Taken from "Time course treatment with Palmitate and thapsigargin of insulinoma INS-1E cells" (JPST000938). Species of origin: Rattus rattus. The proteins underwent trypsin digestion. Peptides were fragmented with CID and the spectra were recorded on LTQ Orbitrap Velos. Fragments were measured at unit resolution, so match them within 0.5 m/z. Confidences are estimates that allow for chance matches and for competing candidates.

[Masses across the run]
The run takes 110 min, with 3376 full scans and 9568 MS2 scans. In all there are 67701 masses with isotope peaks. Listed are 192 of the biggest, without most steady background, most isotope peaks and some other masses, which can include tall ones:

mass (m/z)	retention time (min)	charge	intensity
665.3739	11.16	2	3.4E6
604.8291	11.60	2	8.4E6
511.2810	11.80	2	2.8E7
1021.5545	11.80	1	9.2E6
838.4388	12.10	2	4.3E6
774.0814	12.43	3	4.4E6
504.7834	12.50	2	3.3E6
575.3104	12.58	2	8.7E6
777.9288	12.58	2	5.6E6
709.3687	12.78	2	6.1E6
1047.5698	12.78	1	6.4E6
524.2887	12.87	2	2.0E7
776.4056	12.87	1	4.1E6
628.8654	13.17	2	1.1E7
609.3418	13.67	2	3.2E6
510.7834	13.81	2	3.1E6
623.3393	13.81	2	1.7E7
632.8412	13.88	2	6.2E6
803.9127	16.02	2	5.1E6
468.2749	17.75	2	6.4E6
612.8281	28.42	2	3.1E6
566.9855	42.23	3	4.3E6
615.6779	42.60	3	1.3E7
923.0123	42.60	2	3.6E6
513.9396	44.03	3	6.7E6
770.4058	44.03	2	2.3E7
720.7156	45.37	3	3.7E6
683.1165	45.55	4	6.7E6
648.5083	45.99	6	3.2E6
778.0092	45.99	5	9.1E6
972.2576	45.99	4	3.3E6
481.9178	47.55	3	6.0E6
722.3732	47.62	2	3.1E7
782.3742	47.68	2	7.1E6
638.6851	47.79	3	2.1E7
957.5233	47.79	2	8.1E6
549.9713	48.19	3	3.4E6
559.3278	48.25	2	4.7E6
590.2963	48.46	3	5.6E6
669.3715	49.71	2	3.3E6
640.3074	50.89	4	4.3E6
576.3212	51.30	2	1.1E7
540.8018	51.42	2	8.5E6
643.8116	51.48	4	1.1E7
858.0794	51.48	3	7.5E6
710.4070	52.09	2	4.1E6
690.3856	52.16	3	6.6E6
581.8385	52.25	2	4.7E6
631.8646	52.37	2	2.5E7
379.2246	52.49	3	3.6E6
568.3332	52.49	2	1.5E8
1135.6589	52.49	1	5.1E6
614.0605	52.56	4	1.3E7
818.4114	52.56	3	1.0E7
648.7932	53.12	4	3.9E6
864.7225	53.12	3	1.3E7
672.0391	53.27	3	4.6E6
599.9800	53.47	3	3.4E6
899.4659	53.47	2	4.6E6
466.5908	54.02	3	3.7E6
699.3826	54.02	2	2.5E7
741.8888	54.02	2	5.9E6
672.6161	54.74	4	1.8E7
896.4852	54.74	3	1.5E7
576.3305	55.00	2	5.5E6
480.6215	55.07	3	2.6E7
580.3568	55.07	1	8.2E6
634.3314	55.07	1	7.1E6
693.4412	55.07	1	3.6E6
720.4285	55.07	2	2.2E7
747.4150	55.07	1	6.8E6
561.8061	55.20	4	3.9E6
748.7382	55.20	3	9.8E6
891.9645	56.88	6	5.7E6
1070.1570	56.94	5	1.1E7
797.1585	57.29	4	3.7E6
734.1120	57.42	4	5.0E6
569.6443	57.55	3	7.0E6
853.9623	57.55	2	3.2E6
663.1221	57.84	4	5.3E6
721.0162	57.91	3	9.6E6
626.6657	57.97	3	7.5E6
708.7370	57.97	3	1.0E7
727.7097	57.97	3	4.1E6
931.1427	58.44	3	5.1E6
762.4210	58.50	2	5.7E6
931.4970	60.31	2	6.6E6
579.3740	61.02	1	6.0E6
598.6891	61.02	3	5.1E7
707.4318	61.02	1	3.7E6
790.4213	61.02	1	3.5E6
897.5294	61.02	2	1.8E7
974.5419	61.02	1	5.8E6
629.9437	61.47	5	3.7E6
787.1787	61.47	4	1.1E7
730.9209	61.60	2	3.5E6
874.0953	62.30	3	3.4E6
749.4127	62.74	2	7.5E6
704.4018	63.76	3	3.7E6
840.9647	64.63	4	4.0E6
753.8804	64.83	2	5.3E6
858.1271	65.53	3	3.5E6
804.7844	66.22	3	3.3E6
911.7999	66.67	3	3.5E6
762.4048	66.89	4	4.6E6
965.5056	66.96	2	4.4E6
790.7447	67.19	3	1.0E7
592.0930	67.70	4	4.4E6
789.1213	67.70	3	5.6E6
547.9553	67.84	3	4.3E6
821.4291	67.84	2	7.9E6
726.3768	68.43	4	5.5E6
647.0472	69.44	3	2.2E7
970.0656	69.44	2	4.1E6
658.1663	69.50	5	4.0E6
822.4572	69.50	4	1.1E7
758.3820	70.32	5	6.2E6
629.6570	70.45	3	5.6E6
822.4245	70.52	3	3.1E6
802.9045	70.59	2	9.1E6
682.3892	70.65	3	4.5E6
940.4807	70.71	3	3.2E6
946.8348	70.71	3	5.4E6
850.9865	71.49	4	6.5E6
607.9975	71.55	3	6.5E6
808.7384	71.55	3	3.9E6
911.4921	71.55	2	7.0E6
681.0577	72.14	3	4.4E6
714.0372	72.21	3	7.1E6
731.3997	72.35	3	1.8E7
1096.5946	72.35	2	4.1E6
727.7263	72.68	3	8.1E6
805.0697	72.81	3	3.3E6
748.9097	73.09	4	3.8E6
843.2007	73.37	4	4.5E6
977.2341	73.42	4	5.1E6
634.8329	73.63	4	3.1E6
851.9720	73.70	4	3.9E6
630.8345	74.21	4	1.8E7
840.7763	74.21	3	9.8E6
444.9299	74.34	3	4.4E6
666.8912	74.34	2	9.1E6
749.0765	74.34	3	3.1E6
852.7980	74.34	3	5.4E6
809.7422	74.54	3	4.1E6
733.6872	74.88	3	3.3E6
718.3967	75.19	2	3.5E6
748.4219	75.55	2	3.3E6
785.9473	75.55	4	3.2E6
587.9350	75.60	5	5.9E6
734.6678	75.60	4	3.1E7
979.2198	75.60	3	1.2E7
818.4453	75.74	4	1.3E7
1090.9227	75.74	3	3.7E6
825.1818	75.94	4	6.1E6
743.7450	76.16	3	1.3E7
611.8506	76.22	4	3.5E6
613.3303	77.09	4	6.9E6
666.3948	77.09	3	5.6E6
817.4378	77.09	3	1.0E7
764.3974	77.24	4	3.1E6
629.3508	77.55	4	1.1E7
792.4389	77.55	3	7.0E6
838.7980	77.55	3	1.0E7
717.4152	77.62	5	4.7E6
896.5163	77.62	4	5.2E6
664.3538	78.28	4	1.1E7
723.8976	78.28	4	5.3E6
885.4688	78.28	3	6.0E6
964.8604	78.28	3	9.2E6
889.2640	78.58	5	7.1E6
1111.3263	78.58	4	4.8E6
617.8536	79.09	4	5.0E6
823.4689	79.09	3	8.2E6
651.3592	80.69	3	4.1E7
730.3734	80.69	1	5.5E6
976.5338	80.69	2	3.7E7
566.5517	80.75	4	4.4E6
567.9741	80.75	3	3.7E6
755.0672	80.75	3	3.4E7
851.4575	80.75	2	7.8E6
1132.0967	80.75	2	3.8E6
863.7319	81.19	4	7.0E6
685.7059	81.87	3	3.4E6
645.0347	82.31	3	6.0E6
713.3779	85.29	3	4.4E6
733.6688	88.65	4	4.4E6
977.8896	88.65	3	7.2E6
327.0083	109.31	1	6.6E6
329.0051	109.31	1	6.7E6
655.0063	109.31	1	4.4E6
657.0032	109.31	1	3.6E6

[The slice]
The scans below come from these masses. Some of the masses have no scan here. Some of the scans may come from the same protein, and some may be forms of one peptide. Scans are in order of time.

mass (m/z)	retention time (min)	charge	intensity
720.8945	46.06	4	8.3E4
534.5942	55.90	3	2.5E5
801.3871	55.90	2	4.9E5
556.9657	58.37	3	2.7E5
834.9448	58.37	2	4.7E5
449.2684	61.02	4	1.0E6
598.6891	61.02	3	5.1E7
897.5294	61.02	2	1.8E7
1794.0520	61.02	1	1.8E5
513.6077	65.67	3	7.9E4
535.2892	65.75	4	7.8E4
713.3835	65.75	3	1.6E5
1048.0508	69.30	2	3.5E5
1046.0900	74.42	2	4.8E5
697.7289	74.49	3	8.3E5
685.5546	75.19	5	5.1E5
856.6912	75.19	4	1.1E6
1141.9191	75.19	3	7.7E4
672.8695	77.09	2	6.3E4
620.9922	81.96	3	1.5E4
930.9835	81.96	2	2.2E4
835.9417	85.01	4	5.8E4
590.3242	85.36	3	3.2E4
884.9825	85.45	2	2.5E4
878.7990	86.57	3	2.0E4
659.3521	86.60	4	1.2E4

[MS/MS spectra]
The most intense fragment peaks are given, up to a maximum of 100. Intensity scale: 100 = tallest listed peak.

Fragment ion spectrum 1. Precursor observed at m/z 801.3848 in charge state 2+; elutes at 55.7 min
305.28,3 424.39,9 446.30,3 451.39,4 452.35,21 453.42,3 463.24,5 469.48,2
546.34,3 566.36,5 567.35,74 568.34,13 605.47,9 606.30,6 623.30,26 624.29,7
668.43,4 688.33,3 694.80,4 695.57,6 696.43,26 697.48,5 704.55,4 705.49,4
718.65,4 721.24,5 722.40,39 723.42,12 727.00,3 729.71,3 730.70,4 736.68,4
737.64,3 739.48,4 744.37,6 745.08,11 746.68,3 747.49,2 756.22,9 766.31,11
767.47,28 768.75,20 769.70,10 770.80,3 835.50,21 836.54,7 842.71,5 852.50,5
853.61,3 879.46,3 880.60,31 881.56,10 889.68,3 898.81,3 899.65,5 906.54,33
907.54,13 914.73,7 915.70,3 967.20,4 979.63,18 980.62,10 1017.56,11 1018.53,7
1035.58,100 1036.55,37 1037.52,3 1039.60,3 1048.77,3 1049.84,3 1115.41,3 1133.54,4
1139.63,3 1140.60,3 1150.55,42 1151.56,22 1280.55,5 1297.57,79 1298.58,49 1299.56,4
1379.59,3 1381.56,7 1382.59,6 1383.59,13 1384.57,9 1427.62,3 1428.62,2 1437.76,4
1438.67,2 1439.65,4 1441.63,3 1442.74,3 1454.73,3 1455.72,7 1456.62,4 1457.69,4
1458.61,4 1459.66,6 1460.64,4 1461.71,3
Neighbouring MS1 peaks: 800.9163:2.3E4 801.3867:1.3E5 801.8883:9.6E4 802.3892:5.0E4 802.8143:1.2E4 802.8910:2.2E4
First choice: (+304.21)-FDEAIVC(+57.02)C(+57.02)QR (0.99)
Labelled peaks: 1035.58 y8; 567.35 b2; 1150.55 y9; 722.40 y5; 1036.55 y8 M+1; 906.54 y7; 880.60 b5; 767.47 b4; 696.43 b3; 623.30 y4; 1151.56 y9 M+1; 452.35 b1; 835.50 y6; 979.63 b6; 907.54 y7 M+1; 568.34 b2 M+1; 723.42 y5 M+1; 1017.56 y8-H2O; 980.62 b6 M+1; 881.56 b5 M+1; 424.39 a1; 836.54 y6 M+1; 624.29 y4 M+1; 697.48 b3 M+1; 463.24 y3; 1133.54 y9-NH3; 739.48 a4; 668.43 a3; 1139.63 b7; 453.42 b1 M+1; 1140.60 b7 M+1; 446.30 y3-NH3

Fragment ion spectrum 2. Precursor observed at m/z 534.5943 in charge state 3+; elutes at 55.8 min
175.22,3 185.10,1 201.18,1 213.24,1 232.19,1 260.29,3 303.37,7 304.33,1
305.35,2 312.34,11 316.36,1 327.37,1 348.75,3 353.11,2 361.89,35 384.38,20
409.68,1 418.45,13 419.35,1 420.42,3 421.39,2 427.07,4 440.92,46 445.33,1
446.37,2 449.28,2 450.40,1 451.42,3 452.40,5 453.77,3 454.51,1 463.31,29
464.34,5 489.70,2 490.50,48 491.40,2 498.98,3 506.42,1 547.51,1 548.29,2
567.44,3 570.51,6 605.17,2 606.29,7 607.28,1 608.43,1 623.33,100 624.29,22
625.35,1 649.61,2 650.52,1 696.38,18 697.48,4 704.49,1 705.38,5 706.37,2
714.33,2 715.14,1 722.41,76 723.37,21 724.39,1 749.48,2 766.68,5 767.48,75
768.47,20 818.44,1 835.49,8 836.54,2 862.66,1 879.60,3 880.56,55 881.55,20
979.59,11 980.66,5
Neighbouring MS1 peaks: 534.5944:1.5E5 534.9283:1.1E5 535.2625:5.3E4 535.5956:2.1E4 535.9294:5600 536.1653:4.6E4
The same neutral mass as scan 1, at another charge and at about the same time. Recurring here: scan 1's b3, b4, b5, b6, y3, y4, y5 and y6.
First choice: (+304.21)-FDEAIVC(+57.02)C(+57.02)QR (0.99)
Labelled peaks: 623.33 y4; 722.41 y5; 767.48 b4; 880.56 b5; 490.50 b6(2+); 440.92 b5(2+); 361.89 y5(2+); 463.31 y3; 624.29 y4 M+1; 723.37 y5 M+1; 768.47 b4 M+1; 881.55 b5 M+1; 384.38 b4(2+); 696.38 b3; 418.45 y6(2+); 312.34 y4(2+); 979.59 b6; 835.49 y6; 606.29 y4-NH3; 303.37 y2; 570.51 b7(2+); 452.40 b1; 464.34 y3 M+1; 980.66 b6 M+1; 697.48 b3 M+1; 453.77 y7(2+); 175.22 y1; 567.44 b2; 836.54 y6 M+1; 714.33 b9(2+); 607.28 y4-NH3 M+1

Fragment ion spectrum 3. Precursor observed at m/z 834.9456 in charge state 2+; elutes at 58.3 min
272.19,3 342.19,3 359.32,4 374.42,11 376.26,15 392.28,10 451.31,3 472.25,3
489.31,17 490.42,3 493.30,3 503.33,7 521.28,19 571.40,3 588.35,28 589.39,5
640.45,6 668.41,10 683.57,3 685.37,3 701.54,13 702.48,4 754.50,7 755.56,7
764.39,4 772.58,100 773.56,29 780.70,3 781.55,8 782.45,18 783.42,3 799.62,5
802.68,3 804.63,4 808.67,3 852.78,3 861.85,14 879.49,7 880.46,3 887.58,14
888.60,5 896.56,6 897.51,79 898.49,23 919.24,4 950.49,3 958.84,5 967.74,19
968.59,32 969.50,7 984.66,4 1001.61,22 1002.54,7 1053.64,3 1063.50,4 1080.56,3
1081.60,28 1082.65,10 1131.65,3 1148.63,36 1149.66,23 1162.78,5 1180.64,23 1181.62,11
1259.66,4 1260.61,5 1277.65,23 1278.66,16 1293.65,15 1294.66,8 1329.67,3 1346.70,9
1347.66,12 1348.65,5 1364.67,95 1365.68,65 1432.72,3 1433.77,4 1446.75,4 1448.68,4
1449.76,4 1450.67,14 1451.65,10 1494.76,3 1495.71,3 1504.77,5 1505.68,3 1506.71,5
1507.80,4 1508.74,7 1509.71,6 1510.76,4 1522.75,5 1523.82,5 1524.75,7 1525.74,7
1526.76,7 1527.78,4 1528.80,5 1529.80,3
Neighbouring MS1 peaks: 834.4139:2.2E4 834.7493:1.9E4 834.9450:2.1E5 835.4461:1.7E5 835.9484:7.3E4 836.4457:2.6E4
First choice: (+304.21)-SEFNDAIVISNR (0.99)
Labelled peaks: 772.58 y7; 897.51 b5; 1148.63 y10; 968.59 b6; 773.56 y7 M+1; 1081.60 b7; 588.35 y5; 898.49 b5 M+1; 1277.65 y11; 1180.64 b8; 1149.66 y10 M+1; 1001.61 y9; 521.28 b2; 782.45 b4; 489.31 y4; 1278.66 y11 M+1; 1293.65 b9; 376.26 y3; 887.58 y8; 701.54 y6; 1181.62 b8 M+1; 668.41 b3; 392.28 b1; 1082.65 b7 M+1; 1294.66 b9 M+1; 879.49 b5-H2O; 969.50 b6 M+1; 1002.54 y9 M+1; 503.33 b2-H2O; 640.45 a3; 589.39 y5 M+1; 888.60 y8 M+1; 1063.50 b7-H2O; 1259.66 y11-H2O; 702.48 y6 M+1; 984.66 y9-NH3; 764.39 b4-H2O; 783.42 b4 M+1; 1053.64 a7; 1494.76 b11; 493.30 a2; 571.40 y5-NH3; 472.25 y4-NH3; 272.19 y2-NH3; 490.42 y4 M+1; 1131.65 y10-NH3; 950.49 b6-H2O; 1495.71 b11 M+1

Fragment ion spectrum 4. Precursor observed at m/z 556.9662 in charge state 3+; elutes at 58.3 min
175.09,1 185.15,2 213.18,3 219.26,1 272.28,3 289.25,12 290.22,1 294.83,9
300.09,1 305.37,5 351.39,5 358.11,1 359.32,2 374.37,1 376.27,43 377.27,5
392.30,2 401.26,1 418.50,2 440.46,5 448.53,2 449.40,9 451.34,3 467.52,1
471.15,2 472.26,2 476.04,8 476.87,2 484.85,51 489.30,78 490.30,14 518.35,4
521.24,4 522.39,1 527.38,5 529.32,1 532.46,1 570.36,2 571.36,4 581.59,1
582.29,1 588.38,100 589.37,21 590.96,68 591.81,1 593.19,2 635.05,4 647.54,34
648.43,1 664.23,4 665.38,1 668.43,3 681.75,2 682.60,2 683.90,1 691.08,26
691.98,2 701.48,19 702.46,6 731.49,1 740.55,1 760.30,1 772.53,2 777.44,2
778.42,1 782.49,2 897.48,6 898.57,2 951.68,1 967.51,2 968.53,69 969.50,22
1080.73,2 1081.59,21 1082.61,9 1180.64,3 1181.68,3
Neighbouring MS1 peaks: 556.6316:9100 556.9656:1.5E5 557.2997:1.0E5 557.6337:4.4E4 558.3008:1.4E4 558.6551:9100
The same neutral mass as scan 3, in a different charge state and at about the same time. Shared peaks include that scan's b6, b7, b8, y3, y4, y5, y6 and y7.
First choice: (+304.21)-SEFNDAIVISNR (0.99)
Labelled peaks: 588.38 y5; 489.30 y4; 968.53 b6; 590.96 b8(2+); 484.85 b6(2+); 376.27 y3; 647.54 b9(2+); 691.08 b10(2+); 969.50 b6 M+1; 1081.59 b7; 589.37 y5 M+1; 701.48 y6; 490.30 y4 M+1; 289.25 y2; 1082.61 b7 M+1; 294.83 y5(2+); 449.40 b5(2+); 897.48 b5; 702.46 y6 M+1; 377.27 y3 M+1; 351.39 y6(2+); 521.24 b2; 571.36 y5-NH3; 668.43 b3; 1180.64 b8; 272.28 y2-NH3; 1181.68 b8 M+1; 472.26 y4-NH3; 772.53 y7; 898.57 b5 M+1; 522.39 b2 M+1

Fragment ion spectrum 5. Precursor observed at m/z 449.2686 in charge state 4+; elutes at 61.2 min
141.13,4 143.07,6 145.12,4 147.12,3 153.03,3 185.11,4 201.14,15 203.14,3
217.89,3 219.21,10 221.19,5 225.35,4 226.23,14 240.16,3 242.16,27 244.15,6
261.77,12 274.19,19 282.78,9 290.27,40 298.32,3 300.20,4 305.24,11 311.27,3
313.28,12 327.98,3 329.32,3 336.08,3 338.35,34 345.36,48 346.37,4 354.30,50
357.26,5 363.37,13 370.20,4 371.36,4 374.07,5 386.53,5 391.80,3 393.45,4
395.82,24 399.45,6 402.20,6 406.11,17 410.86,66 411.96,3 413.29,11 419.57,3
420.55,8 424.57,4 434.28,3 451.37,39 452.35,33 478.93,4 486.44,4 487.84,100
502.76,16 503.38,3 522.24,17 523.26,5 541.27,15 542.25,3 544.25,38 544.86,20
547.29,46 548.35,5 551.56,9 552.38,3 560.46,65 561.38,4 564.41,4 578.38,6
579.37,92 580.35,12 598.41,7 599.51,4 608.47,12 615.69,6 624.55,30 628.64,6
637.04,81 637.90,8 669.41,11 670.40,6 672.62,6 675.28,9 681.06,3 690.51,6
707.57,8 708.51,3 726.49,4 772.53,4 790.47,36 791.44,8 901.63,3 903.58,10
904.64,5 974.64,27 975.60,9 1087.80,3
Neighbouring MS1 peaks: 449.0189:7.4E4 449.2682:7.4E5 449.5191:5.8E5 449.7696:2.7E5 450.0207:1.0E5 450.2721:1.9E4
First choice: (+304.21)-ELQDLALQGAK(+304.21) (0.99)
Labelled peaks: 487.84 b6(2+); 579.37 y3; 637.04 b9(2+); 410.86 y5(2+); 560.46 y8(2+); 354.30 y4(2+); 547.29 b2; 290.27 y3(2+); 451.37 y1; 544.25 b7(2+); 790.47 b4; 338.35 b3(2+); 624.55 y9(2+); 974.64 b6; 395.82 b4(2+); 274.19 b2(2+); 522.24 y2; 502.76 y7(2+); 226.23 y1(2+); 261.77 y2(2+); 608.47 b8(2+); 580.35 y3 M+1; 903.58 b5; 675.28 b3; 551.56 y8-H2O(2+); 975.60 b6 M+1; 707.57 y4; 791.44 b4 M+1; 904.64 b5 M+1; 548.35 b2 M+1; 523.26 y2 M+1; 681.06 y10(2+); 1087.80 b7; 708.51 y4 M+1

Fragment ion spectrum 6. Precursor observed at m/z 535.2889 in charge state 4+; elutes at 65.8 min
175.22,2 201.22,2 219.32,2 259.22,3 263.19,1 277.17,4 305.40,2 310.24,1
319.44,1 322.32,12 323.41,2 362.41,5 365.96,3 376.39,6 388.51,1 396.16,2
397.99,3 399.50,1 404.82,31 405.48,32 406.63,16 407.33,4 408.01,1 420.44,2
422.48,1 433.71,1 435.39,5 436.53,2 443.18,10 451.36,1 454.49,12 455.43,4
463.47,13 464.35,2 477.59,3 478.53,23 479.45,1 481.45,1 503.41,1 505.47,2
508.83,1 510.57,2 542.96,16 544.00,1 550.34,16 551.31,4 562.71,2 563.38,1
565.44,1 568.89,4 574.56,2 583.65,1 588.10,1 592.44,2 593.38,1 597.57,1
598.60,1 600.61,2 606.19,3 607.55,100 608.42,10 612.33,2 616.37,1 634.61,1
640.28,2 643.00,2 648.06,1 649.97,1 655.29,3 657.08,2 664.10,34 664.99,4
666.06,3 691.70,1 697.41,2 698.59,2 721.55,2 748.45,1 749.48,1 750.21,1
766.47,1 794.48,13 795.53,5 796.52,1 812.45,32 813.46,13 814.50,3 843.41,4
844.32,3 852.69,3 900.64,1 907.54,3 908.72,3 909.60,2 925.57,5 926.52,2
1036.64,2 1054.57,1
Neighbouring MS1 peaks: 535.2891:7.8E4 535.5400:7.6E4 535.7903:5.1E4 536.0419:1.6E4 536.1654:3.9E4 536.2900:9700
First choice: (+304.21)-AK(+304.21)FEELN(+0.98)M(+15.99)DLFR (0.95)
Labelled peaks: 607.55 b5(2+); 664.10 b6(2+); 812.45 y6; 404.82 b2(2+); 478.53 b3(2+); 550.34 y4; 542.96 b4(2+); 463.47 y7(2+); 813.46 y6 M+1; 794.48 y6-H2O; 322.32 y2; 454.49 y7-H2O(2+); 376.39 b1; 435.39 y3; 925.57 y7; 795.53 y6-H2O M+1; 551.31 y4 M+1; 907.54 y7-H2O; 852.69 b9(2+); 697.41 y5; 926.52 y7 M+1; 175.22 y1; 436.53 y3 M+1

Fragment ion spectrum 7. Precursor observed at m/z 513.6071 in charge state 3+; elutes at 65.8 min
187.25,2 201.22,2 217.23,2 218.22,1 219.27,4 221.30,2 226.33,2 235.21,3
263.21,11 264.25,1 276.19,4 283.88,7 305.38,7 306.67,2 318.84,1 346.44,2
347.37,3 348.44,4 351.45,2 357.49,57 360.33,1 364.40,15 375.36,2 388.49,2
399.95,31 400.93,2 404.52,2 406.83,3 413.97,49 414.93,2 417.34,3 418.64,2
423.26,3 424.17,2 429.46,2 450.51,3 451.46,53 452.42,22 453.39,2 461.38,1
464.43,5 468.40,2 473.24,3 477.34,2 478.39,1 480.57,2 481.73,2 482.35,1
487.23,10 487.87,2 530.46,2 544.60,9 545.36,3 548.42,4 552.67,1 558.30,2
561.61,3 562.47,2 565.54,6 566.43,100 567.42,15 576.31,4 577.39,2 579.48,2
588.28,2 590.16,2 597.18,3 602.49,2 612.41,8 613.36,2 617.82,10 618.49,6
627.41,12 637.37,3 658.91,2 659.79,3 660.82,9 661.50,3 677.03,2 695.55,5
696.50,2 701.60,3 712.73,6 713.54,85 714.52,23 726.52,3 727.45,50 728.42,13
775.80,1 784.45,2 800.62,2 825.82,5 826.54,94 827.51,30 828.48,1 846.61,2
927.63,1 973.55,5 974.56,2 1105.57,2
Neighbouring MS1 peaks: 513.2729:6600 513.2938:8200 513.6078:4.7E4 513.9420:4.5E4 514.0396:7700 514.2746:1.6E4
First choice: (+304.21)-FC(+57.02)DVFDK(+304.21) (0.99)
Labelled peaks: 566.43 y2; 826.54 b4; 713.54 y3; 357.49 y3(2+); 451.46 y1; 727.45 b3; 413.97 b4(2+); 827.51 b4 M+1; 714.52 y3 M+1; 364.40 b3(2+); 567.42 y2 M+1; 728.42 b3 M+1; 487.23 b5(2+); 544.60 y6(2+); 612.41 b2; 695.55 y3-H2O; 464.43 y5(2+); 973.55 b5; 548.42 y2-H2O; 406.83 y4(2+); 696.50 y3-H2O M+1; 613.36 b2 M+1; 974.56 b5 M+1; 927.63 y5

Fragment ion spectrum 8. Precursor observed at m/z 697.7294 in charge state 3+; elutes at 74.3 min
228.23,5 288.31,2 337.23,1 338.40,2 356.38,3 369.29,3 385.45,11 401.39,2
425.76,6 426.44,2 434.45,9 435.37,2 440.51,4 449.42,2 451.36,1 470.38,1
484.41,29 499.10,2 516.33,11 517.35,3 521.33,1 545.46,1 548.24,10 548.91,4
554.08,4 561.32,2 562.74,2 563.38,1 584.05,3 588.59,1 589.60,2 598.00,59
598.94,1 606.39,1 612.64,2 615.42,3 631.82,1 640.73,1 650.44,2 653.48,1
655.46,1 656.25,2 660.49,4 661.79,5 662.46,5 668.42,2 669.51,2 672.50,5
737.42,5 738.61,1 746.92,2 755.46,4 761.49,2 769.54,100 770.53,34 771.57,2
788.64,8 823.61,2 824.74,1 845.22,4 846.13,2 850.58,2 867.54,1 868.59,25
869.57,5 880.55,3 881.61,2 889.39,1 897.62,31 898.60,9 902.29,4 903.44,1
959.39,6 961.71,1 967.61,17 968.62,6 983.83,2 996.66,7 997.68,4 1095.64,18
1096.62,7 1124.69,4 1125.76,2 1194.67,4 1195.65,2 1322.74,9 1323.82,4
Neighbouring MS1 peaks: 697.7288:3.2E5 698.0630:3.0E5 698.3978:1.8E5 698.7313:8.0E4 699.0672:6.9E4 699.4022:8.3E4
First choice: (+304.21)-ESFSLVQVQPGVDIIR (0.99)
Labelled peaks: 769.54 y7; 598.00 b8(2+); 770.53 y7 M+1; 897.62 y8; 484.41 b6(2+); 868.59 b5; 1095.64 b7; 967.61 b6; 516.33 y4; 385.45 y7(2+); 548.24 b7(2+); 898.60 y8 M+1; 1322.74 b9; 434.45 b1; 788.64 b12(2+); 996.66 y9; 1096.62 b7 M+1; 968.62 b6 M+1; 869.57 b5 M+1; 672.50 y6; 737.42 b4-H2O; 1194.67 b8; 755.46 b4; 997.68 y9 M+1; 1124.69 y10; 1323.82 b9 M+1; 880.55 y8-NH3; 615.42 y5; 517.35 y4 M+1; 499.10 y9(2+); 668.42 b3; 850.58 b5-H2O; 435.37 b1 M+1; 1125.76 y10 M+1; 1195.65 b8 M+1; 881.61 y8-NH3 M+1; 738.61 b4-H2O M+1

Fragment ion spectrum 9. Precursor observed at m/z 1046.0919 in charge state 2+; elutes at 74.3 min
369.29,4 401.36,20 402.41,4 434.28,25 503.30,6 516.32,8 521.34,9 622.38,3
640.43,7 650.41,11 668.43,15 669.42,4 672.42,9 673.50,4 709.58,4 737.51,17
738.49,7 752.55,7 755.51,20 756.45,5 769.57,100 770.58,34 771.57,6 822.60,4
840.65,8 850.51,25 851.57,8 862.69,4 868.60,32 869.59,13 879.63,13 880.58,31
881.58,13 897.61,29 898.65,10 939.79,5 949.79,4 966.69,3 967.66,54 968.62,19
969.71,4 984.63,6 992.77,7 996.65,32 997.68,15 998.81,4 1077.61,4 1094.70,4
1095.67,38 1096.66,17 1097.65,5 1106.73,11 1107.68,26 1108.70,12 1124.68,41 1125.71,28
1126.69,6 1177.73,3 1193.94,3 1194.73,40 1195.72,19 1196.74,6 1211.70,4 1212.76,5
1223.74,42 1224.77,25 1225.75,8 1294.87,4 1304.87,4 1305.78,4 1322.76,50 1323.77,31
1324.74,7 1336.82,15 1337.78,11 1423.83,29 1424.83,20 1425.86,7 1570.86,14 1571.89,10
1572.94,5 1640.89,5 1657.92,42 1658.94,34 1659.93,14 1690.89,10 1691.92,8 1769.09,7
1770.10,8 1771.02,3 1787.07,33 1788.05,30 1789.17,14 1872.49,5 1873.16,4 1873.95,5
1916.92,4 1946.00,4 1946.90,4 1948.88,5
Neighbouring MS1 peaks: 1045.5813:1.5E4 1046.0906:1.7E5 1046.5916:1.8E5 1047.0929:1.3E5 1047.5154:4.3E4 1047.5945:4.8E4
Same neutral mass as scan 8, at another charge and at about the same time. Shared peaks include that scan's b8, b9, y4, y6, y7, y8, y9 and y10.
First choice: (+304.21)-ESFSLVQVQPGVDIIR (0.99)
Labelled peaks: 769.57 y7; 967.66 b6; 1322.76 b9; 1223.74 y11; 1657.92 y15; 1124.68 y10; 1194.73 b8; 1095.67 b7; 1658.94 y15 M+1; 770.58 y7 M+1; 868.60 b5; 996.65 y9; 880.58 y8-NH3; 1323.77 b9 M+1; 1423.83 y13; 897.61 y8; 1125.71 y10 M+1; 1107.68 y10-NH3; 850.51 b5-H2O; 1224.77 y11 M+1; 434.28 b1; 755.51 b4; 401.36 y3; 1424.83 y13 M+1; 968.62 b6 M+1; 1195.72 b8 M+1; 1096.66 b7 M+1; 737.51 b4-H2O; 1336.82 y12; 997.68 y9 M+1; 668.43 b3; 1570.86 y14; 879.63 y8-H2O; 881.58 y8-NH3 M+1; 869.59 b5 M+1; 1108.70 y10-NH3 M+1; 1337.78 y12 M+1; 1106.73 y10-H2O; 650.41 b3-H2O; 1690.89 b13; 898.65 y8 M+1; 1571.89 y14 M+1; 521.34 b2; 672.42 y6; 851.57 b5-H2O M+1; 840.65 a5; 1691.92 b13 M+1; 516.32 y4; 752.55 y7-NH3; 640.43 a3; 738.49 b4-H2O M+1; 503.30 b2-H2O; 756.45 b4 M+1; 1640.89 y15-NH3; 1305.78 b9-NH3; 1304.87 b9-H2O; 402.41 y3 M+1; 669.42 b3 M+1; 1077.61 b7-H2O; 1294.87 a9; 673.50 y6 M+1; 1177.73 b8-NH3

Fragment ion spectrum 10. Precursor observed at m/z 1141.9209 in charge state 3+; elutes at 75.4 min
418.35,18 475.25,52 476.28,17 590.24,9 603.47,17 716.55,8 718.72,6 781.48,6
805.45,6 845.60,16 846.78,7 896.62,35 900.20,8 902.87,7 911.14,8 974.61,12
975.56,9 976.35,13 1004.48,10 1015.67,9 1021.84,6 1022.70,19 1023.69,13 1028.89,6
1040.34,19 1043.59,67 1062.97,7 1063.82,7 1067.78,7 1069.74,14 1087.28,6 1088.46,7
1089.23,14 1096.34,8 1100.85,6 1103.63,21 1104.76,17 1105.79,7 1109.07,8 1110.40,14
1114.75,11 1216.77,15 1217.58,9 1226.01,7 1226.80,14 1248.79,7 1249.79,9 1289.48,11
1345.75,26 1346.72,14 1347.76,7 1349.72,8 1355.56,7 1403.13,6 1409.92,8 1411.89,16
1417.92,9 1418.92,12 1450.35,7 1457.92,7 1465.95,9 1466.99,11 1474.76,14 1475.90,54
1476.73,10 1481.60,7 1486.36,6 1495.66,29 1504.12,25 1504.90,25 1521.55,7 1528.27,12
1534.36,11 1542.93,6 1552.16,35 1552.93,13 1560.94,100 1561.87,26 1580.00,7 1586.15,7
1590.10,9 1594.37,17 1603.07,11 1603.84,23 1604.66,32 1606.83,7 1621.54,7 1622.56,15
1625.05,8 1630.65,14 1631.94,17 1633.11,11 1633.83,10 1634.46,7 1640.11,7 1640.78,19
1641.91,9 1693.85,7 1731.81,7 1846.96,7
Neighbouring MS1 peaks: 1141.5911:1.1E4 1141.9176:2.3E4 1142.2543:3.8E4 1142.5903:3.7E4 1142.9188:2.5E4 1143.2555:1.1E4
First choice: (+304.21)-LGQLEEELEEEQNNSELLK(+304.21)DHYR (0.99)
Labelled peaks: 1560.94 y10-H2O; 475.25 y3; 1345.75 b9; 1504.12 y22(2+); 1603.84 b11; 1103.63 b7; 1040.34 y14(2+); 1022.70 y5; 418.35 b1; 476.28 y3 M+1; 603.47 b3; 845.60 b5; 1216.77 b8 or y17-H2O(2+); 1474.76 b10; 1346.72 b9 M+1; 1023.69 y5 M+1; 974.61 b6; 1417.92 b19(2+); 590.24 y4; 911.14 y12(2+); 716.55 b4; 846.78 b5 M+1; 1248.79 y7; 1731.81 b12; 1088.46 b16(2+)

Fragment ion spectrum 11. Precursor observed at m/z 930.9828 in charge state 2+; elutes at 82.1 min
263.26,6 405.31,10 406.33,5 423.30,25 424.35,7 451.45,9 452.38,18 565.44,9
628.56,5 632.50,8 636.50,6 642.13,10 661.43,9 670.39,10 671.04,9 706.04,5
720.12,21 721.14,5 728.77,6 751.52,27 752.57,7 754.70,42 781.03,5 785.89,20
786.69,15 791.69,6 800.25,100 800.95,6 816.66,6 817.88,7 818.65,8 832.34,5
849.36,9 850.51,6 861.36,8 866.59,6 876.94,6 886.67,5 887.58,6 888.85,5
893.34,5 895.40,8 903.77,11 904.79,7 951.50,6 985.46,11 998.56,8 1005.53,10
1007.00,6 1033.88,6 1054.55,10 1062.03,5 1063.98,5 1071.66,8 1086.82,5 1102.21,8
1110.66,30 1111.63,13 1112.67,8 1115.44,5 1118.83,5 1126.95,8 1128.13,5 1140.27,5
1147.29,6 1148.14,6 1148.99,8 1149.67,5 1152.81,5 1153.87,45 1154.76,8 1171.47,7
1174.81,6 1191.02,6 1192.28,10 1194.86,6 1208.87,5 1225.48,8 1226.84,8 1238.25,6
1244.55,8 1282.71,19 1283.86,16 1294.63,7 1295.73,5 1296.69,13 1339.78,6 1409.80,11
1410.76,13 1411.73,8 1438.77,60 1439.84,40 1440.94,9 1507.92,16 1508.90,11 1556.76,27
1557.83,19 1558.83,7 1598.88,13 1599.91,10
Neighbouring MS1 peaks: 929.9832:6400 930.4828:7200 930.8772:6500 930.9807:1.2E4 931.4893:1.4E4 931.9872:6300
First choice: (+304.21)-FLADRFVEGVC(+57.02)PF (0.99)
Labelled peaks: 800.25 b11(2+); 1438.77 b10; 1153.87 b7; 1439.84 b10 M+1; 1110.66 y9; 751.52 b4; 423.30 y3; 720.12 b10(2+); 1282.71 b8; 452.38 b1; 1283.86 b8 M+1; 1598.88 b11; 1111.63 y9 M+1; 1296.69 y11; 1409.80 y12; 1599.91 b11 M+1; 1054.55 b6; 642.13 b8(2+); 405.31 y3-H2O; 565.44 b2; 1154.76 b7 M+1; 752.57 b4 M+1; 263.26 y2; 1339.78 b9; 636.50 b3

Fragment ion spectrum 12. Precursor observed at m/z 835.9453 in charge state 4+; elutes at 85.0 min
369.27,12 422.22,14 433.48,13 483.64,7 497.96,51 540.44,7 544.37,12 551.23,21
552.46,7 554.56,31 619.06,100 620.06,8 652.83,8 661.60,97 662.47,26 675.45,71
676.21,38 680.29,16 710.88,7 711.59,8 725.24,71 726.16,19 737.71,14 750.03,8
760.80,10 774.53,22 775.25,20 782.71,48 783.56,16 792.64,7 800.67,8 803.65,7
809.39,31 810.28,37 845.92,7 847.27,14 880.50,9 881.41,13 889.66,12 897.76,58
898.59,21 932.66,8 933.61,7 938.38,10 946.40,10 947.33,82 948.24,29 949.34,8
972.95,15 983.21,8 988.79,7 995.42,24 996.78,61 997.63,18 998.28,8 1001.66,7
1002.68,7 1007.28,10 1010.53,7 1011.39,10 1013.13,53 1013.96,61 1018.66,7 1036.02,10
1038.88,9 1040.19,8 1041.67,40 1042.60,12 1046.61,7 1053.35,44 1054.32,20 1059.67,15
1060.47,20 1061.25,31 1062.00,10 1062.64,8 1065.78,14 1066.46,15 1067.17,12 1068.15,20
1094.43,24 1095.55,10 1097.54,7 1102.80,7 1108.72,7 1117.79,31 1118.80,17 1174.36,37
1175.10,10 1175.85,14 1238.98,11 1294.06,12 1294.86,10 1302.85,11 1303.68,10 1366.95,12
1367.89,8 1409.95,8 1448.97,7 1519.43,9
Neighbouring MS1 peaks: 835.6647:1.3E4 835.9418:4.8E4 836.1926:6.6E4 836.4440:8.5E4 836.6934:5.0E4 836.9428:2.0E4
First choice: (+304.21)-K(+304.21)QELELVVTELEARVGEEEEC(+57.02)SR (0.99)
Labelled peaks: 619.06 b5(2+); 661.60 y11(2+); 947.33 y16(2+); 675.45 b6(2+); 725.24 b7(2+); 996.78 y17(2+); 897.76 y15(2+); 497.96 b3(2+); 782.71 y13(2+); 1053.35 y18(2+); 1117.79 y19(2+); 809.39 y6; 554.56 b4(2+); 1094.43 y9; 995.42 y8; 774.53 b8(2+); 551.23 y4; 680.29 y5; 422.22 y3; 737.71 b1; 847.27 y14(2+); 433.48 b2(2+); 369.27 b1(2+); 889.66 b10(2+); 1302.85 y22(2+); 1238.98 y21(2+); 938.38 y7; 946.40 b11(2+); 1095.55 y9 M+1; 750.03 b14(3+); 1108.72 y19-H2O(2+); 1001.66 b12-H2O(2+); 1010.53 b12(2+); 1448.97 b7

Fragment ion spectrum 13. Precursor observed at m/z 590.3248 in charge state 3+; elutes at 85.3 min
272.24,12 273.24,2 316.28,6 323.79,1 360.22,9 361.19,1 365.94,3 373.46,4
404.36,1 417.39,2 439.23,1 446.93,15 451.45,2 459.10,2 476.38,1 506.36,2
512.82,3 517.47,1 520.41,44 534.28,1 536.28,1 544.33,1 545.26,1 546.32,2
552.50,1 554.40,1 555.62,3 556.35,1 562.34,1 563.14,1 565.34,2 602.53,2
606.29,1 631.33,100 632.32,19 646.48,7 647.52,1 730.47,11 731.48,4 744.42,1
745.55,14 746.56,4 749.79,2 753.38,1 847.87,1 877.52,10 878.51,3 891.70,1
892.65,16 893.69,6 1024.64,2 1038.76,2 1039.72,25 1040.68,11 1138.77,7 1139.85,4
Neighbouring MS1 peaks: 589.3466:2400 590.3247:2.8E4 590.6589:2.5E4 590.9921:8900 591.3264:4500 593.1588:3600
First choice: (+304.21)-VLEVFFVPM(+15.99)DPR (0.99)
Labelled peaks: 631.33 y5; 520.41 b6(2+); 1039.72 b6; 632.32 y5 M+1; 892.65 b5; 446.93 b5(2+); 745.55 b4; 272.24 y2; 1040.68 b6 M+1; 730.47 y6; 877.52 y7; 646.48 b3; 1138.77 b7; 893.69 b5 M+1; 316.28 y5(2+); 731.48 y6 M+1; 1139.85 b7 M+1; 373.46 b4(2+); 746.56 b4 M+1; 365.94 y6(2+); 878.51 y7 M+1; 512.82 y8(2+); 647.52 b3 M+1

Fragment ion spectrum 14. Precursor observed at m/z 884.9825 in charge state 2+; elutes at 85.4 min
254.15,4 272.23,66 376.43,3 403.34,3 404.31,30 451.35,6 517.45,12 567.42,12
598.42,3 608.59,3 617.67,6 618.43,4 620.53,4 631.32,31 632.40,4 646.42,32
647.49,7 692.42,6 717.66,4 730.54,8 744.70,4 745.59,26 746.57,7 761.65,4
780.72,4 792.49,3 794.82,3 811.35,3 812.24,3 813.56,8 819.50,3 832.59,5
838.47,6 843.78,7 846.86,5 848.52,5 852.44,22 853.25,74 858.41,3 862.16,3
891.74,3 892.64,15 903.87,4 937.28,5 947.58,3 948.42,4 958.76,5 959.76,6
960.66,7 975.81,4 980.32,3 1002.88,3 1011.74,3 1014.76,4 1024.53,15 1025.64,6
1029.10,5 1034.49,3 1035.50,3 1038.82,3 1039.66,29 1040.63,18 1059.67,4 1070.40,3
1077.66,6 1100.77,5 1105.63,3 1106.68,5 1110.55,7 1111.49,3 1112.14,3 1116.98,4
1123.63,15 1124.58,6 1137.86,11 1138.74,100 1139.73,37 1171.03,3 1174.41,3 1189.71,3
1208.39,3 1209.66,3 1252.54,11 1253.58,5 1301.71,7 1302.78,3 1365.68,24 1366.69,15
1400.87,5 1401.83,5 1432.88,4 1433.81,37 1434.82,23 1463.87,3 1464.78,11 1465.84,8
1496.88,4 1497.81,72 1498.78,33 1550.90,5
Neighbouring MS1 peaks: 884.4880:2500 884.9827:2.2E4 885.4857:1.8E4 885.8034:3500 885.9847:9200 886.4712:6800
Same neutral mass as scan 13, at another charge and at about the same time. Recurring here: that scan's b3, b4, b5, b6, b7, y2, y5 and y6.
First choice: (+304.21)-VLEVFFVPM(+15.99)DPR (0.99)
Labelled peaks: 1138.74 b7; 1497.81 b10; 272.23 y2; 1139.73 b7 M+1; 1498.78 b10 M+1; 646.42 b3; 631.32 y5; 404.31 b1; 1039.66 b6; 745.59 b4; 1365.68 y11; 1040.63 b6 M+1; 892.64 b5; 1366.69 y11 M+1; 1123.63 y9; 1024.53 y8; 517.45 b2; 1252.54 y10; 730.54 y6; 746.57 b4 M+1; 647.49 b3 M+1; 1124.58 y9 M+1; 1025.64 y8 M+1; 1253.58 y10 M+1; 632.40 y5 M+1; 1105.63 y9-H2O

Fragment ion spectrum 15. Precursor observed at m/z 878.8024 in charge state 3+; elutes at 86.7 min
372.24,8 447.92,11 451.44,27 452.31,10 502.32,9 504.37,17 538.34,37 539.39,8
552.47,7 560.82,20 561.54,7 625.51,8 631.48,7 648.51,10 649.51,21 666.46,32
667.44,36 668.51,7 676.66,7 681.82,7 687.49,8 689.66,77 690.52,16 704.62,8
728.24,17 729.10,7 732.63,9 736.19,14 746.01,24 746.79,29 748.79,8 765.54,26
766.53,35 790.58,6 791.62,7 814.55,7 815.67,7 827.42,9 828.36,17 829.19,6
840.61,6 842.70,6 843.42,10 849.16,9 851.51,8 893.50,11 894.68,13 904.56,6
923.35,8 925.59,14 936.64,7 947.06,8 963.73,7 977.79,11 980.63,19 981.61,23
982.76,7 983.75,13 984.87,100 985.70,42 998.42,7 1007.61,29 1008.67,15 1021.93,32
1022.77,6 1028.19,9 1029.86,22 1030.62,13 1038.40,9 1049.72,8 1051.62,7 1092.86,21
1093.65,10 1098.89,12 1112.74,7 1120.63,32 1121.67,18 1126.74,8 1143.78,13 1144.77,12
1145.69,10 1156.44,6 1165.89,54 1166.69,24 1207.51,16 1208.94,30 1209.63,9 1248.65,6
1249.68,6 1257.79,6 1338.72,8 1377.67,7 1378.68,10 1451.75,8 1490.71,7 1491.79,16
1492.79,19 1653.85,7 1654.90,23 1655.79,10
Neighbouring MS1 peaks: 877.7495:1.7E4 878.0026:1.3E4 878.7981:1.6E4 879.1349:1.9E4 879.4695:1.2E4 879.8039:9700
First choice: (+304.21)-NM(+15.99)AEQIIQ(+0.98)EIYSQVQSK(+304.21) (0.70); else (+304.21)-NM(+15.99)AEQIIQEIYSQ(+0.98)VQSK(+304.21) (0.15); else (+304.21)-NM(+15.99)AEQIIQEIYSQVQSK(+304.21) picked at isotope +1 (0.05)
Labelled peaks (top candidate): 984.87 b14(2+); 689.66 b9(2+); 538.34 y2 or a2; 766.53 b4; 1120.63 b7; 666.46 y3; 1007.61 b6; 746.79 b10(2+); 451.44 y1; 765.54 y4; 1654.90 b11; 1092.86 b16(2+); 980.63 y6; 1492.79 b10 M+1; 1121.67 b7 M+1; 1491.79 b10; 1008.67 b6 M+1; 1143.78 y7; 1144.77 y7 M+1; 893.50 y5; 452.31 y1 M+1; 1655.79 b11 M+1; 648.51 y3-H2O; 1378.68 b9; 625.51 b8(2+); 1126.74 y7-NH3; 814.55 y11(2+)

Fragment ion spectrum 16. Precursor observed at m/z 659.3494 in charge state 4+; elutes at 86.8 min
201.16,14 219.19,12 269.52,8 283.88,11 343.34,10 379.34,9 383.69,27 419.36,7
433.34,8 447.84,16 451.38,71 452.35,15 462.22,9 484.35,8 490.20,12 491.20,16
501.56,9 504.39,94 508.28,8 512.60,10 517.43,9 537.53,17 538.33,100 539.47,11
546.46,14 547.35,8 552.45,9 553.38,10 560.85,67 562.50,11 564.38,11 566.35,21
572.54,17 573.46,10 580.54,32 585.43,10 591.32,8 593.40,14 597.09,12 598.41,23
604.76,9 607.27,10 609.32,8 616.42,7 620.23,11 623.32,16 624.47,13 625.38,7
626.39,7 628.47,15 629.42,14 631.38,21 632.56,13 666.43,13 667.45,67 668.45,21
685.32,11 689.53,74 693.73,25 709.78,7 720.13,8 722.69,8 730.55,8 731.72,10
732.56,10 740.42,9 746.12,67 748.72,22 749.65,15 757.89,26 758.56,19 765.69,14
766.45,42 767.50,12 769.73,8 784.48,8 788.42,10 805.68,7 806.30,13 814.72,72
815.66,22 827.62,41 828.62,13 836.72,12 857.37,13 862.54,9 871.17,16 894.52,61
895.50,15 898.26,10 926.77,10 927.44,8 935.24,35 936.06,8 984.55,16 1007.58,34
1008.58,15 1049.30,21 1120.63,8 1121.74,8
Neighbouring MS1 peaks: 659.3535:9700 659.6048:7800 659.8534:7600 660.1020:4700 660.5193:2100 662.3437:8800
First choice: (+304.21)-NM(+15.99)AEQIIQEIYSQVQ(+0.98)SK(+304.21) (0.80); else (+304.21)-NM(+15.99)AEQIIQEIYSQVQSK(+304.21) picked at isotope +1 (0.05)
The extra dalton could be deamidation or an isotope peak.
Labelled peaks (top candidate): 538.33 y2 or a2; 504.39 b6(2+); 689.53 b9(2+); 814.72 y11(2+); 451.38 y1; 560.85 b7(2+); 746.12 b10(2+); 667.45 y3; 894.52 b5 or y5; 766.45 b4 or y4; 827.62 b11(2+); 935.24 y13(2+) or b13(2+); 1007.58 b6; 757.89 y10(2+); 1049.30 b15(2+); 668.45 y3 M+1; 566.35 b2; 871.17 y12(2+) or b12(2+); 447.84 y5(2+) or b5(2+); 984.55 b14(2+); 1008.58 b6 M+1; 452.35 y1 M+1; 609.32 a3; 433.34 y1-H2O; 1120.63 b7; 805.68 y11-H2O(2+); 419.36 b1

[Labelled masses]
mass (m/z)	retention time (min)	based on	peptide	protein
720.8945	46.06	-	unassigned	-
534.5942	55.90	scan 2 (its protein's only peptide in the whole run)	(+304.21)-FDEAIVC(+57.02)C(+57.02)QR	Gpsm1 (rests on one peptide)
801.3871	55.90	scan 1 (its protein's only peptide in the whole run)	(+304.21)-FDEAIVC(+57.02)C(+57.02)QR	Gpsm1 (rests on one peptide)
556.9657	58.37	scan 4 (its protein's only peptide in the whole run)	(+304.21)-SEFNDAIVISNR	Neurl4 (rests on one peptide)
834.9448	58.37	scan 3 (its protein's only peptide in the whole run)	(+304.21)-SEFNDAIVISNR	Neurl4 (rests on one peptide)
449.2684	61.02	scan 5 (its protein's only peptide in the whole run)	(+304.21)-ELQDLALQGAK(+304.21)	Chga (rests on one peptide)
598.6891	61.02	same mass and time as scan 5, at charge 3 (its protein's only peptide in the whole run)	(+304.21)-ELQDLALQGAK(+304.21)	Chga (rests on one peptide)
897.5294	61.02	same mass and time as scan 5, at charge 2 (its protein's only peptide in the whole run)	(+304.21)-ELQDLALQGAK(+304.21)	Chga (rests on one peptide)
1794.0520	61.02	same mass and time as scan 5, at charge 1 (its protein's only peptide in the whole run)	(+304.21)-ELQDLALQGAK(+304.21)	Chga (rests on one peptide)
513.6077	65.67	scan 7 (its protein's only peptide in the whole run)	(+304.21)-FC(+57.02)DVFDK(+304.21)	Vps11 (rests on one peptide)
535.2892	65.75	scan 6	(+304.21)-AK(+304.21)FEELN(+0.98)M(+15.99)DLFR	Hspa5
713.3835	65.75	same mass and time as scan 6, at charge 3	(+304.21)-AK(+304.21)FEELN(+0.98)M(+15.99)DLFR	Hspa5
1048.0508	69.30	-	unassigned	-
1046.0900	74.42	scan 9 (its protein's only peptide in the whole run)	(+304.21)-ESFSLVQVQPGVDIIR	Bag6 (rests on one peptide)
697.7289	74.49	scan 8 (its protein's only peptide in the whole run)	(+304.21)-ESFSLVQVQPGVDIIR	Bag6 (rests on one peptide)
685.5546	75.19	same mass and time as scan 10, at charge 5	(+304.21)-LGQLEEELEEEQNNSELLK(+304.21)DHYR	Myh14
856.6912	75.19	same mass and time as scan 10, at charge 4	(+304.21)-LGQLEEELEEEQNNSELLK(+304.21)DHYR	Myh14
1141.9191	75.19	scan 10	(+304.21)-LGQLEEELEEEQNNSELLK(+304.21)DHYR	Myh14
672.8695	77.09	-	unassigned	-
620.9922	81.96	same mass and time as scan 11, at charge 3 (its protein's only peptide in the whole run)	(+304.21)-FLADRFVEGVC(+57.02)PF	Mars1 (rests on one peptide)
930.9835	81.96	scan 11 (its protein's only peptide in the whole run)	(+304.21)-FLADRFVEGVC(+57.02)PF	Mars1 (rests on one peptide)
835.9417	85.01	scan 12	(+304.21)-K(+304.21)QELELVVTELEARVGEEEEC(+57.02)SR	Myh14
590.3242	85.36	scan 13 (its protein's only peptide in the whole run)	(+304.21)-VLEVFFVPM(+15.99)DPR	Usp11 (rests on one peptide)
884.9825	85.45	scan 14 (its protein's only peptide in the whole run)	(+304.21)-VLEVFFVPM(+15.99)DPR	Usp11 (rests on one peptide)
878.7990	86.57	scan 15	(+304.21)-NM(+15.99)AEQIIQ(+0.98)EIYSQVQSK(+304.21) (modification uncertain)	Tkt
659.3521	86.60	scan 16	(+304.21)-NM(+15.99)AEQIIQEIYSQVQ(+0.98)SK(+304.21) (uncertain)	Tkt

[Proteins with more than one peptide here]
- Scans 10 and 12: 2 peptides of Myosin heavy chain 14 (Myh14, A0A8I6A9A3, Rattus norvegicus). These scans cover residues 979-1001 and 1800-1822 of its 2041 residues.